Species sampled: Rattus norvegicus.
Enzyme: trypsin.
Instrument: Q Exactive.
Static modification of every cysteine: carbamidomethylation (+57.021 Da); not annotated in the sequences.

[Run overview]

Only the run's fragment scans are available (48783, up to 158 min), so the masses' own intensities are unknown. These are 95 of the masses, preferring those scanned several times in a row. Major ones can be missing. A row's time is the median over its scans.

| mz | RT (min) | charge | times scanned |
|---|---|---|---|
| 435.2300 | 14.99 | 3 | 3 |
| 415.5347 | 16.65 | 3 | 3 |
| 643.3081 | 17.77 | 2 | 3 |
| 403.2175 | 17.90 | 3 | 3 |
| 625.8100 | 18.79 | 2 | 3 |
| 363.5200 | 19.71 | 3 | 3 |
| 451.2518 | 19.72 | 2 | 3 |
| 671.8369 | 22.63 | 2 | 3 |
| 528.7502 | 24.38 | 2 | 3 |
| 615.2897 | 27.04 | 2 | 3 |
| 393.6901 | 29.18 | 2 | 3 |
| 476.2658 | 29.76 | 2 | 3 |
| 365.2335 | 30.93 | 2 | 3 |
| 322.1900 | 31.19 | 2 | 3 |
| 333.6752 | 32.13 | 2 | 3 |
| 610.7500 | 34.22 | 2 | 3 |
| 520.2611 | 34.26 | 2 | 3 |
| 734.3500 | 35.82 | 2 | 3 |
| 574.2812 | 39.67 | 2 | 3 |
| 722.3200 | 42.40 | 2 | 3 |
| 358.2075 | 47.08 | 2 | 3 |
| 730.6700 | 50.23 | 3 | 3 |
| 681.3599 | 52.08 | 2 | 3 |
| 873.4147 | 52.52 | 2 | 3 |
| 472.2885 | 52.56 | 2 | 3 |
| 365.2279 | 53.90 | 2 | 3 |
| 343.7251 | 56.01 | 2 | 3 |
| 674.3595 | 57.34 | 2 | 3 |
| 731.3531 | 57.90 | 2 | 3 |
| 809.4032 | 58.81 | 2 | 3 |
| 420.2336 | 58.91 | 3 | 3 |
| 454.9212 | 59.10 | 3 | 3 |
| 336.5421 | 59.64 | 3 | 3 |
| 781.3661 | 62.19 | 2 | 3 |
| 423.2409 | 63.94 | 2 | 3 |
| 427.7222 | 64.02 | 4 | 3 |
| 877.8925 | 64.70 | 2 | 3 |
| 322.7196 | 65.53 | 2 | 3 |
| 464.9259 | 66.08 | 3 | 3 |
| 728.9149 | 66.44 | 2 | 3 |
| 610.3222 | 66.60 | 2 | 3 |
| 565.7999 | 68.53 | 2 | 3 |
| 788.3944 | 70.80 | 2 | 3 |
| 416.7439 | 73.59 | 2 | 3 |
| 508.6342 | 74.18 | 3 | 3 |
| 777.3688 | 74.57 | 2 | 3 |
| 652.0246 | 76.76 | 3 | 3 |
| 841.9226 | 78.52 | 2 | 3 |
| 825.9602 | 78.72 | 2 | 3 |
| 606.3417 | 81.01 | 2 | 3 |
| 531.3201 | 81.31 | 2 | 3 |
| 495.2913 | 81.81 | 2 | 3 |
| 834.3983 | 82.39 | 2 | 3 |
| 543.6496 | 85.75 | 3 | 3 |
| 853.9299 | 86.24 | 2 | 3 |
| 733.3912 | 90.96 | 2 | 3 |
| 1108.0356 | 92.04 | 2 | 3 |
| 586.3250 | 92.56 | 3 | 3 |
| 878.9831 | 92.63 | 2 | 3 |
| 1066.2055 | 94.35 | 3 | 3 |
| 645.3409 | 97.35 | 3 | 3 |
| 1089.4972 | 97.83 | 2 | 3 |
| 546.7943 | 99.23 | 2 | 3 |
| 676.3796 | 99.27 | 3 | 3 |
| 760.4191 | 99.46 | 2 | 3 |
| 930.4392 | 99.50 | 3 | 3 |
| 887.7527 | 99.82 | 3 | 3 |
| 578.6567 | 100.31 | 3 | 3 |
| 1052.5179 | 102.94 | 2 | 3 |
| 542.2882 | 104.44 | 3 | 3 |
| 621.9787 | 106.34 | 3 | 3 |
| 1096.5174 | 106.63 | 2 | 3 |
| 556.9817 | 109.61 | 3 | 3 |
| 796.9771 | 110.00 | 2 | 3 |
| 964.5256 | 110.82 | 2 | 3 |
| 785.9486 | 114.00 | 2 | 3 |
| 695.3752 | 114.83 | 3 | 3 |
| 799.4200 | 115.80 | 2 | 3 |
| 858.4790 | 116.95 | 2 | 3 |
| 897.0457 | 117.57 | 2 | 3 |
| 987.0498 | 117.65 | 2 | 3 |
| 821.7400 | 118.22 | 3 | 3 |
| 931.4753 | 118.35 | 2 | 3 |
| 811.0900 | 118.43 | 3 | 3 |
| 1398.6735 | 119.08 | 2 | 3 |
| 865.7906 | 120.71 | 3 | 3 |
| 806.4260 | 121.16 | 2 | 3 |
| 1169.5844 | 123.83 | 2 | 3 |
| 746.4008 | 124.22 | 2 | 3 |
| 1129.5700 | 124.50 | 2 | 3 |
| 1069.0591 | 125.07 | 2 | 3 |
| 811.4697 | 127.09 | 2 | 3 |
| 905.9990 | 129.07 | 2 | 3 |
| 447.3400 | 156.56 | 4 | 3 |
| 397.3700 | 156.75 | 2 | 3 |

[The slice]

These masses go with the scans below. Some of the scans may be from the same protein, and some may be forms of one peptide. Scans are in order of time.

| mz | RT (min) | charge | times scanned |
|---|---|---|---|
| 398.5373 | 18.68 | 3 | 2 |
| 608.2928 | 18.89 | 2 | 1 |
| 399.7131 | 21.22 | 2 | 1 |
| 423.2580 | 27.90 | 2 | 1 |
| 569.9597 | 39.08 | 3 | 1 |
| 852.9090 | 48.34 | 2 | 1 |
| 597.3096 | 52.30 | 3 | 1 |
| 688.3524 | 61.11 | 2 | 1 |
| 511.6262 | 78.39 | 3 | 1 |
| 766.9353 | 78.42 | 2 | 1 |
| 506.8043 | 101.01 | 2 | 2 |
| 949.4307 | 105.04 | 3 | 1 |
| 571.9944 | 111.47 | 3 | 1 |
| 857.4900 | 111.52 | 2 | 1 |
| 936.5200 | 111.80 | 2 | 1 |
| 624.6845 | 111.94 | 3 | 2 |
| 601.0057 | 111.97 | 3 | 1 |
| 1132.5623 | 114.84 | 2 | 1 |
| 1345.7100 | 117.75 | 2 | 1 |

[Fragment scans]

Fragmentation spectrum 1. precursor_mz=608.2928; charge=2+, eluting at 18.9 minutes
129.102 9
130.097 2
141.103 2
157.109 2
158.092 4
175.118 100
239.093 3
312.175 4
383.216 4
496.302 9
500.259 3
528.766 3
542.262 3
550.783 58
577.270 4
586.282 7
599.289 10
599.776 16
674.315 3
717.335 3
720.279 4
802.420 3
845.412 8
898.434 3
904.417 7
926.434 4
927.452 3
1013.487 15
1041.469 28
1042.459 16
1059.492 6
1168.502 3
Annotated peaks: none made
First choice: no peptide assigned

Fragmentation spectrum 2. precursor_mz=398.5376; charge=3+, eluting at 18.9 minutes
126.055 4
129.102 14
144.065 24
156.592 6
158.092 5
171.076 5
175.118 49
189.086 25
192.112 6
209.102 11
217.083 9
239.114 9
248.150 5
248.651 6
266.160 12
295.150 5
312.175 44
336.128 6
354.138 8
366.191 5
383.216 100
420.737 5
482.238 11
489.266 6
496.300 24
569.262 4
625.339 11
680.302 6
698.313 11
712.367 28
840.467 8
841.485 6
Annotated peaks:
y1+ 175.118
y2+ 312.175
y2++ 156.592
y3+ 383.216
y3++ 192.112
y4+ 496.300
y4++ 248.651
y5+ 625.339
y6+ 712.367
y7+ 840.467
y7++ 420.737
y8++ 489.266
b2+ 217.083
b3+ 354.138
b4+ 482.238
b5+ 569.262
b6+ 698.313
y1-NH3+ 158.092
y2-NH3+ 295.150
y3-NH3+ 366.191
b3-H2O+ 336.128
b6-H2O+ 680.302
a2+ 189.086
internal AH 209.102
internal TH 239.114
internal HK 266.160
First choice: DTHKSEIAHR - very high, 99%

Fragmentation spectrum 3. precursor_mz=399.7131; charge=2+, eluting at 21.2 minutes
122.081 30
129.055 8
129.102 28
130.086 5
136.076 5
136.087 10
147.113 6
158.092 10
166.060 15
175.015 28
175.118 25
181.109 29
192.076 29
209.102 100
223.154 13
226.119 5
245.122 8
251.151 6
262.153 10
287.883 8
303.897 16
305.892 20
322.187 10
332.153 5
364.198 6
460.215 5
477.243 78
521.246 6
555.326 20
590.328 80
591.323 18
Annotated peaks:
y1+ 175.118
y2+ 262.153
y5+ 477.243
y6+ 590.328
y7++ 364.198
b2+ 209.102
b3+ 322.187
y1-NH3+ 158.092
y2-NH3+ 245.122
y3-NH3+ 332.153
y5-NH3+ 460.215
a2+ 181.109
internal HI-CO 223.154
internal HI 251.151
First choice: AHIGASSR - very high, 99%

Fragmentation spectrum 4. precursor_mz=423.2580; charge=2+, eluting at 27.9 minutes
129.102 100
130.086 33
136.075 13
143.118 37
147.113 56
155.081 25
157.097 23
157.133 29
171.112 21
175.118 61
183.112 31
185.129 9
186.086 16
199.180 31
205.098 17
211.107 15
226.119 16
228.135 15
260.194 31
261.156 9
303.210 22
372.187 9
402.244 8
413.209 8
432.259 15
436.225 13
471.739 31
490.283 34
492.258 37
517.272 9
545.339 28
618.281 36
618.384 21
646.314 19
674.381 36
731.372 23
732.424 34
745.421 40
Annotated peaks:
y1+ 147.113
y2+ 260.194
y4+ 490.283
y5+ 618.384
y6+ 732.424
b2+ 228.135
y1-H2O+ 129.102
y1-NH3+ 130.086
b2-NH3+ 211.107
First choice: LNKTELK - very high, 99%

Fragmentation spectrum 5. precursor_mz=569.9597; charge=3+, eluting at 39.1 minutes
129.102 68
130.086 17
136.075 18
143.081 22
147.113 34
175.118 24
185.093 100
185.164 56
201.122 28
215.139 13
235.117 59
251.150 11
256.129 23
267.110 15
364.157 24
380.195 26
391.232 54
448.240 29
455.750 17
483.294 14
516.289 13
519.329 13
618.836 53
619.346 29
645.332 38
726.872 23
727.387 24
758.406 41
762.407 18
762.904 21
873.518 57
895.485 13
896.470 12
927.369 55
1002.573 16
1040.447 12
Annotated peaks:
y1+ 147.113
y3+ 391.232
y4+ 519.329
y7+ 873.518
y8+ 1002.573
y10++ 618.836
y12++ 726.872
y13++ 762.407
b2+ 185.093
b3+ 256.129
y1-H2O+ 129.102
y1-NH3+ 130.086
internal PEKK 483.294
y13++ isotope 762.904
First choice: [+42.0106]-AAASEPHEPEKKPFK - very high, 99%

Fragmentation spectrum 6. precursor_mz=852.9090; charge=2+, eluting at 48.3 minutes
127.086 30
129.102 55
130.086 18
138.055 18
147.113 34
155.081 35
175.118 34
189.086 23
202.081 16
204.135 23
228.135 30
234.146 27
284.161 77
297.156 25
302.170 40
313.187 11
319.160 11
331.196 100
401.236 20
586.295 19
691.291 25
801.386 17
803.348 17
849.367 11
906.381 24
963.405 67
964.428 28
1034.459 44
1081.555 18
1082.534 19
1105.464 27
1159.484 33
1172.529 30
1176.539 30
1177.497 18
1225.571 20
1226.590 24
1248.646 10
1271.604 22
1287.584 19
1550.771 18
Annotated peaks:
y1+ 147.113
y2+ 204.135
y3+ 319.160
y8+ 691.291
y10+ 849.367
y11+ 906.381
y12+ 963.405
y13+ 1034.459
y15+ 1176.539
b2+ 189.086
b3+ 302.170
b4+ 401.236
y1-H2O+ 129.102
y1-NH3+ 130.086
y15-NH3+ 1159.484
b3-H2O+ 284.161
internal SN 202.081
internal VQ 228.135
First choice: TSIVQAAAGGGTGGGSNN[+0.9840]GK - very high, 98%

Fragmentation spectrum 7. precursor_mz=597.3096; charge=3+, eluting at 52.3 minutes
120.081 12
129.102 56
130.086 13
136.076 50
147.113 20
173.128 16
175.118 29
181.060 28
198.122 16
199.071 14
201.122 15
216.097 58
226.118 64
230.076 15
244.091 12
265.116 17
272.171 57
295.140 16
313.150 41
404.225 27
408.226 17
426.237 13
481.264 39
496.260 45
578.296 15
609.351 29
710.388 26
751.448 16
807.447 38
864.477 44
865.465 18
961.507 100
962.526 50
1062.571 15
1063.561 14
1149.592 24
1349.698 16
Annotated peaks:
y1+ 175.118
y2+ 272.171
y4+ 496.260
y5+ 609.351
y6+ 710.388
y7+ 807.447
y7++ 404.225
y8+ 864.477
y9+ 961.507
y9++ 481.264
y10+ 1062.571
y11+ 1149.592
y13+ 1349.698
b2+ 216.097
b3+ 313.150
b2-NH3+ 199.071
b3-H2O+ 295.140
internal SL-CO 173.128
internal QP-CO 198.122
internal SL 201.122
internal QP 226.118
First choice: SQPQSLSTPGPTLSHPR - very high, 99%

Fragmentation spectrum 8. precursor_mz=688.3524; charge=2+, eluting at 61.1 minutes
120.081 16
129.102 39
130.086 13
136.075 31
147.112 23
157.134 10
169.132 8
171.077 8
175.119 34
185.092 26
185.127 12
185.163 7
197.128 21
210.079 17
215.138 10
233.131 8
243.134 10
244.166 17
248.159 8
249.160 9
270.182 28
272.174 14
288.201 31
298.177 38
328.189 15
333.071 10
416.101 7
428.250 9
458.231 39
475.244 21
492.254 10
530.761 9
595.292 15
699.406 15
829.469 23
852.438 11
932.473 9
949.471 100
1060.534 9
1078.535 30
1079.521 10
Annotated peaks:
y1+ 175.119
y4+ 458.231
y5+ 595.292
y8+ 852.438
y9+ 949.471
y9++ 475.244
y10+ 1078.535
b2+ 185.092
b3+ 298.177
y9-NH3+ 932.473
y10-H2O+ 1060.534
y10-H2O++ 530.761
a3+ 270.182
internal AI-CO 157.134
internal AI 185.127
internal IE-CO 215.138
internal IE 243.134
internal PSGLH 492.254
First choice: [+42.0106]-AAIEPSGLHPGER - very high, 99%

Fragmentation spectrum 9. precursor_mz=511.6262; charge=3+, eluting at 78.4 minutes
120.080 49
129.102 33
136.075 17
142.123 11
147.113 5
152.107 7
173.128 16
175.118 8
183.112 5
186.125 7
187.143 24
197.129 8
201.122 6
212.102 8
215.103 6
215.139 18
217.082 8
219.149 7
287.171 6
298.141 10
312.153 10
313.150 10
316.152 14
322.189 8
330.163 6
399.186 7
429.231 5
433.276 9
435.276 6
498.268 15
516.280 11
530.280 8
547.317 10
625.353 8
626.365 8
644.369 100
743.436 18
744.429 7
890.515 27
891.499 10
Annotated peaks:
y1+ 147.113
y4+ 433.276
y5+ 547.317
y6+ 644.369
y7+ 743.436
y8+ 890.515
b2+ 215.139
b4+ 429.231
b5+ 530.280
y1-H2O+ 129.102
y6-H2O+ 626.365
b2-H2O+ 197.129
b6-H2O+ 625.353
a2+ 187.143
internal TV-CO 173.128
internal TV-H2O 183.112
internal GK 186.125
internal TV 201.122
internal PN 212.102
internal VD 215.103
internal DT 217.082
internal TGK 287.171
internal TVD-H2O 298.141
internal DTI-H2O 312.153
internal PNT 313.150
internal TVD 316.152
internal DTI 330.163
internal PNTGK 498.268
imm. F 120.080
First choice: LTVDTIFVPNTGKK - very high, 99%

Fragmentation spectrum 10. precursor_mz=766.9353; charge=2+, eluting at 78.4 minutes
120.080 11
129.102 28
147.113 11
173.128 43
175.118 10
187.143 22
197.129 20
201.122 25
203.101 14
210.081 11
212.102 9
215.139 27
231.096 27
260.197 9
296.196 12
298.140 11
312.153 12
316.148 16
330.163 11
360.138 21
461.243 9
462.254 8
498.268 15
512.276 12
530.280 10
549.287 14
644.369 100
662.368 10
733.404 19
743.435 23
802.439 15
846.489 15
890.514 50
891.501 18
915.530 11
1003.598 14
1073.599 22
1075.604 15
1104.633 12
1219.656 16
The same neutral mass as scan 9, at another charge and at about the same time. The peaks in common include that scan's b2+, b5+, y1+, y6+, y7+ and y8+.
Annotated peaks:
y1+ 147.113
y6+ 644.369
y7+ 743.435
y8+ 890.514
y9+ 1003.598
y10+ 1104.633
y11+ 1219.656
b2+ 215.139
b5+ 530.280
y1-H2O+ 129.102
b2-H2O+ 197.129
b3-H2O+ 296.196
b5-H2O+ 512.276
a2+ 187.143
internal PN 212.102
internal TVD-H2O 298.140
internal TVD 316.148
internal PNTGK 498.268
imm. F 120.080
First choice: LTVDTIFVPNTGKK - very high, 99%
Probably mixed in: SLEETQLALSSDLK, 2+, precursor 767.40. Ions: b2+ 201.122, y2+ 260.197, b3+ 330.163, y4+ 462.254, y5+ 549.287, y6+ 662.368, y7+ 733.404, y8+ 846.489

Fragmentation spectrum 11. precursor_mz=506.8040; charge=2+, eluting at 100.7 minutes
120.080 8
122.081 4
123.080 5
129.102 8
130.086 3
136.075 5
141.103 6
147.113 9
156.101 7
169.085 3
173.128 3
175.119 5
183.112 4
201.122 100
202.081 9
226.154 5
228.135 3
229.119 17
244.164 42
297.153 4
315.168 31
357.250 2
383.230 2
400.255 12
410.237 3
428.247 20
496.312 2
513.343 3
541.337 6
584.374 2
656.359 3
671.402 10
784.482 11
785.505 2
Annotated peaks:
y1+ 147.113
y2+ 244.164
y3+ 357.250
y5+ 584.374
y6+ 671.402
y7+ 784.482
b2+ 229.119
b6+ 656.359
y1-H2O+ 129.102
y1-NH3+ 130.086
y2-H2O+ 226.154
a2+ 201.122
internal SN 202.081
internal NL 228.135
internal ILSN 428.247
First choice: DILSNLIPK - very high, 99%

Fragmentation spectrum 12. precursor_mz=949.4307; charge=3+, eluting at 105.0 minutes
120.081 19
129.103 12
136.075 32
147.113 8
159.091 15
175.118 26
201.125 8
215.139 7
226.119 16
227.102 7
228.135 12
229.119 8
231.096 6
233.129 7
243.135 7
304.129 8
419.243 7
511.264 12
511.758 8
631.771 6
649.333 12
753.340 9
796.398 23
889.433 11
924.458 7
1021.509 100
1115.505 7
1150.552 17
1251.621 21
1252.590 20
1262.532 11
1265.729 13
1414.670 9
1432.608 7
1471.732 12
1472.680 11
Annotated peaks:
y1+ 175.118
y3+ 419.243
y5+ 649.333
y6+ 796.398
y7+ 924.458
y8+ 1021.509
y8++ 511.264
y9+ 1150.552
y10+ 1251.621
y11+ 1414.670
b2+ 229.119
b6+ 753.340
b9+ 1115.505
b10+ 1262.532
b10++ 631.771
b12+ 1432.608
a2+ 201.125
internal EL-CO 215.139
internal PQ 226.119
internal EP 227.102
internal TE 231.096
internal EL 243.135
imm. F 120.081
imm. Y 136.075
imm. W 159.091
First choice: LDWSHNFTNM[+15.9949]LGYTEPQFTELMR - very high, 99%

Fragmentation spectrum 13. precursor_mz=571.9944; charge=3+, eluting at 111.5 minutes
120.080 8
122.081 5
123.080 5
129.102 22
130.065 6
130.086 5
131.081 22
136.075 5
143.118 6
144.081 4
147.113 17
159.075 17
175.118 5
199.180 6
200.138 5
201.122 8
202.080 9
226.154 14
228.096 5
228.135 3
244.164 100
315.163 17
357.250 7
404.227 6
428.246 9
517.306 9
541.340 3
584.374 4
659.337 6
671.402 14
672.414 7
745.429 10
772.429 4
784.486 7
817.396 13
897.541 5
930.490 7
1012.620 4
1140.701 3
Against scan 11, this peptide measures about 701.37 Da heavier. Shared peaks include that scan's y1+, y2+, y3+, y5+, y6+ and y7+. Moved by the same mass: scan 11's b2+ to 930.490 (b9+ here).
Annotated peaks:
y1+ 147.113
y2+ 244.164
y3+ 357.250
y5+ 584.374
y6+ 671.402
y7+ 784.486
y9+ 1012.620
y10+ 1140.701
b2+ 159.075
b8+ 817.396
b9+ 930.490
y1-H2O+ 129.102
y1-NH3+ 130.086
y2-H2O+ 226.154
b3-H2O+ 228.096
a2+ 131.081
internal NL-CO 200.138
internal LS 201.122
internal SN 202.080
internal NL 228.135
internal LSN 315.163
internal ILSN 428.246
First choice: ASSTNLKDILSNLIPK - very high, 99%

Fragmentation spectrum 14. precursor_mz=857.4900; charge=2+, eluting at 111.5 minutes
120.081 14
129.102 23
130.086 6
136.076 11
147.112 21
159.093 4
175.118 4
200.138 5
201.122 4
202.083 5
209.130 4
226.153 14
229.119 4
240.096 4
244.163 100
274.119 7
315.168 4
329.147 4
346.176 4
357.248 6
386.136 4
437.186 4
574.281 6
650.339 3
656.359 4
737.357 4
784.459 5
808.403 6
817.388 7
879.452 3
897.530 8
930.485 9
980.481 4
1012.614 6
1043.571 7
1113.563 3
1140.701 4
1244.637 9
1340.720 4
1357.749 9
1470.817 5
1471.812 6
The same neutral mass as scan 13, in a different charge state and at about the same time. Recurring here: scan 13's b9+, y1+, y2+, y3+, y9+ and y10+.
Annotated peaks:
y1+ 147.112
y2+ 244.163
y3+ 357.248
y9+ 1012.614
y10+ 1140.701
b6+ 574.281
b9+ 930.485
b10+ 1043.571
b12+ 1244.637
b13+ 1357.749
b14+ 1470.817
y1-H2O+ 129.102
y1-NH3+ 130.086
y2-H2O+ 226.153
b4-H2O+ 329.147
b11-NH3+ 1113.563
b13-NH3+ 1340.720
internal LS 201.122
internal SN 202.083
internal DI 229.119
internal LSN 315.168
b14+ isotope 1471.812
First choice: ASSTNLKDILSNLIPK - very high, 99%

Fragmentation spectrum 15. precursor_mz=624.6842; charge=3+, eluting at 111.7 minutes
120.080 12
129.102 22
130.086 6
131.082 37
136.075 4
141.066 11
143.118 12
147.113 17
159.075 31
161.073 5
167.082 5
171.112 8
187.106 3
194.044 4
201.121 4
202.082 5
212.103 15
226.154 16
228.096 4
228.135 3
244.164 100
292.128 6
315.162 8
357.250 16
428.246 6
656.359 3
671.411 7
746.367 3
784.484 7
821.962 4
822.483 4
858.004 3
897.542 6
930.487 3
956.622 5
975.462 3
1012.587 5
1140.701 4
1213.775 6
Relative to scan 14, the neutral mass is about 158.07 Da heavier. Recurring here: scan 14's y1+, y2+, y3+ and y10+.
Annotated peaks:
y1+ 147.113
y2+ 244.164
y3+ 357.250
y6+ 671.411
y7+ 784.484
y9+ 1012.587
y10+ 1140.701
y15++ 821.962
b2+ 159.075
b10+ 975.462
y1-H2O+ 129.102
y1-NH3+ 130.086
y2-H2O+ 226.154
b2-H2O+ 141.066
b3-H2O+ 212.103
a2+ 131.082
internal LS 201.121
internal SN 202.082
internal LSN 315.162
internal ILSN 428.246
First choice: ASASSTNLKDILSNLIPK - very high, 99%

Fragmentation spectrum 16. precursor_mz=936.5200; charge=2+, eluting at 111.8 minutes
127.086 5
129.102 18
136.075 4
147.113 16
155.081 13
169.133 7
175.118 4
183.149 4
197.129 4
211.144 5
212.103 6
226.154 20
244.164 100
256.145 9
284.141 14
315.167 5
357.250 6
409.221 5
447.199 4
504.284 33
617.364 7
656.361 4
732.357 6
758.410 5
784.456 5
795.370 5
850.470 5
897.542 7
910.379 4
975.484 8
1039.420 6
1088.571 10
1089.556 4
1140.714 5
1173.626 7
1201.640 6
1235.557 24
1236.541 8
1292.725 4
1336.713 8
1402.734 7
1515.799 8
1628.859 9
Same neutral mass as scan 15, at another charge and at about the same time. Shared peaks include scan 15's y1+, y2+, y3+ and y10+.
Annotated peaks:
y1+ 147.113
y2+ 244.164
y3+ 357.250
y10+ 1140.714
b8+ 732.357
b10+ 975.484
b11+ 1088.571
b12+ 1201.640
b14+ 1402.734
b15+ 1515.799
b15++ 758.410
b16+ 1628.859
y1-H2O+ 129.102
y2-H2O+ 226.154
b3-H2O+ 212.103
internal IP-CO 183.149
internal IP 211.144
internal LSN 315.167
First choice: ASASSTNLKDILSNLIPK - high, 90%

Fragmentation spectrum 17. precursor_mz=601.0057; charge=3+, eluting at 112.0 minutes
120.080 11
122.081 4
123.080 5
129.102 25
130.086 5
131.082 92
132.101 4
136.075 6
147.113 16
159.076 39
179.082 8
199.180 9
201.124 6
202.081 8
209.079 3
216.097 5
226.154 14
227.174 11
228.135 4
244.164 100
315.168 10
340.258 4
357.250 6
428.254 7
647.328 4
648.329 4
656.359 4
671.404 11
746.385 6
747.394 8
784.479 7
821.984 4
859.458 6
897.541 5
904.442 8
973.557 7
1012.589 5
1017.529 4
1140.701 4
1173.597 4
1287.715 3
Relative to scan 16, the neutral mass is about 71.03 Da lighter. The peaks in common include that scan's y1+, y2+, y3+ and y10+. Moved by the same mass: that scan's b10+ to 904.442 (b9+ here), b11+ to 1017.529 (b10+ here).
Annotated peaks:
y1+ 147.113
y2+ 244.164
y3+ 357.250
y6+ 671.404
y7+ 784.479
y9+ 1012.589
y10+ 1140.701
y15++ 821.984
b2+ 159.076
b9+ 904.442
b10+ 1017.529
y1-H2O+ 129.102
y1-NH3+ 130.086
y2-H2O+ 226.154
a2+ 131.082
internal IL-CO 199.180
internal LS 201.124
internal SN 202.081
internal TN 216.097
internal IL 227.174
internal NL 228.135
internal LSN 315.168
First choice: SASSTNLKDILSNLIPK - very high, 99%

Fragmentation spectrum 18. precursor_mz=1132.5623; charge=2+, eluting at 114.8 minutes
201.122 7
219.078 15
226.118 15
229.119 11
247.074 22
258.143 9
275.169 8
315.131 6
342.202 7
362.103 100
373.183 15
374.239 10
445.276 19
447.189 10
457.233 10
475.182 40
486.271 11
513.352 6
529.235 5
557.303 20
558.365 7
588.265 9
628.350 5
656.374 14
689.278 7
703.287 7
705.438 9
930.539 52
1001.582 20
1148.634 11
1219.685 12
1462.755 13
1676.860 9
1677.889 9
Annotated peaks:
y2+ 275.169
y3+ 374.239
y4+ 445.276
y5+ 558.365
y6+ 705.438
y8+ 930.539
y9+ 1001.582
y10+ 1148.634
y11+ 1219.685
y13+ 1462.755
y15+ 1676.860
b2+ 247.074
b3+ 362.103
b4+ 475.182
b5+ 588.265
b6+ 703.287
y2-NH3+ 258.143
a2+ 219.078
a4+ 447.189
internal DL-CO 201.122
internal PQ 226.118
internal DL 229.119
internal NEA 315.131
internal DLI 342.202
internal PQF 373.183
internal PQFL 486.271
internal PQFLA 557.303
internal PQFLAV 656.374
First choice: DMDLIDVNEAFAPQFLAVQK - very high, 99%

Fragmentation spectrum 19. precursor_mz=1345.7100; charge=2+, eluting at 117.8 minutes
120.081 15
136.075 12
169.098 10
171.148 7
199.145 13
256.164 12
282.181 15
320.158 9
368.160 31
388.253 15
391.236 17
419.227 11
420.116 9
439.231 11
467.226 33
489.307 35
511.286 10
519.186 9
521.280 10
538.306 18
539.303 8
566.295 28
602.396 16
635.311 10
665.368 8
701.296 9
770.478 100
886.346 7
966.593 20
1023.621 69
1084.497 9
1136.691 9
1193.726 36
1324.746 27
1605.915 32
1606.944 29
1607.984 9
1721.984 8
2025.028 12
Annotated peaks:
y4+ 388.253
y5+ 489.307
y6+ 602.396
y8+ 770.478
y10+ 966.593
y11+ 1023.621
y12+ 1136.691
y13+ 1193.726
y14+ 1324.746
y17+ 1605.915
y21+ 2025.028
b2+ 199.145
b3+ 256.164
b4+ 419.227
b5+ 566.295
b6+ 665.368
b10+ 1084.497
a2+ 171.148
a4+ 391.236
internal PA 169.098
internal PAI 282.181
internal VGY 320.158
internal GYF 368.160
internal SGCD 420.116
internal VGYF 467.226
internal PAITGA 511.286
imm. F 120.081
imm. Y 136.075
First choice: VVGYFVSGCDPAIMGIGPVPAITGALK isolated at M+1 - very high, 99%

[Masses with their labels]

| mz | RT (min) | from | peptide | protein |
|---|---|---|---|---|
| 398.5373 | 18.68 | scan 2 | DTHKSEIAHR | ALB of Bos taurus, a contaminant |
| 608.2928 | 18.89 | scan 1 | unknown | - |
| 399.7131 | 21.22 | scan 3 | AHIGASSR | Sorbs3 |
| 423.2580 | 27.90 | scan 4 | LNKTELK | S100a4 |
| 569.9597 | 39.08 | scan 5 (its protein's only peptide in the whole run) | [+42.0106]-AAASEPHEPEKKPFK | Cox20 (rests on one peptide) |
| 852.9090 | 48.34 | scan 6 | TSIVQAAAGGGTGGGSNN[+0.9840]GK | Pdlim7 |
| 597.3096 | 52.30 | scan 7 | SQPQSLSTPGPTLSHPR | Sorbs3 |
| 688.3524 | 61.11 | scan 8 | [+42.0106]-AAIEPSGLHPGER | Hk3 |
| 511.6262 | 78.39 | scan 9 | LTVDTIFVPNTGKK | Vdac3 |
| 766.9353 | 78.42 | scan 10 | LTVDTIFVPNTGKK | Vdac3 |
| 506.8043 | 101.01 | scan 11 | DILSNLIPK | Cs |
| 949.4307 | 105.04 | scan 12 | LDWSHNFTNM[+15.9949]LGYTEPQFTELMR | a variant or close relative of Cs |
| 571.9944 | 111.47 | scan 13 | ASSTNLKDILSNLIPK | Cs |
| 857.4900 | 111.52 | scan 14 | ASSTNLKDILSNLIPK | Cs |
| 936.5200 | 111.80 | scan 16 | ASASSTNLKDILSNLIPK | Cs |
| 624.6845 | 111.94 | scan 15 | ASASSTNLKDILSNLIPK | Cs |
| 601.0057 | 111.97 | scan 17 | SASSTNLKDILSNLIPK | Cs |
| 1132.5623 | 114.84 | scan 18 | DMDLIDVNEAFAPQFLAVQK | Acaa2 |
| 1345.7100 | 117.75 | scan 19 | VVGYFVSGCDPAIMGIGPVPAITGALK isolated at M+1 | Acaa2 |

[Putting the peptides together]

- Scans 3 and 7: 2 peptides of Vinexin (Sorbs3, A6HTJ5). These scans cover residues 73-80 and 640-656 of its 733 residues.
- Scans 11, 12, 13, 14, 15, 16 and 17: 5 peptides of Citrate synthase, mitochondrial (Cs, Q8VHF5) or of its close relatives.
- Scans 18 and 19: 2 peptides of 3-ketoacyl-CoA thiolase, mitochondrial (Acaa2, P13437). These scans cover residues 279-305 and 313-332 of its 397 residues.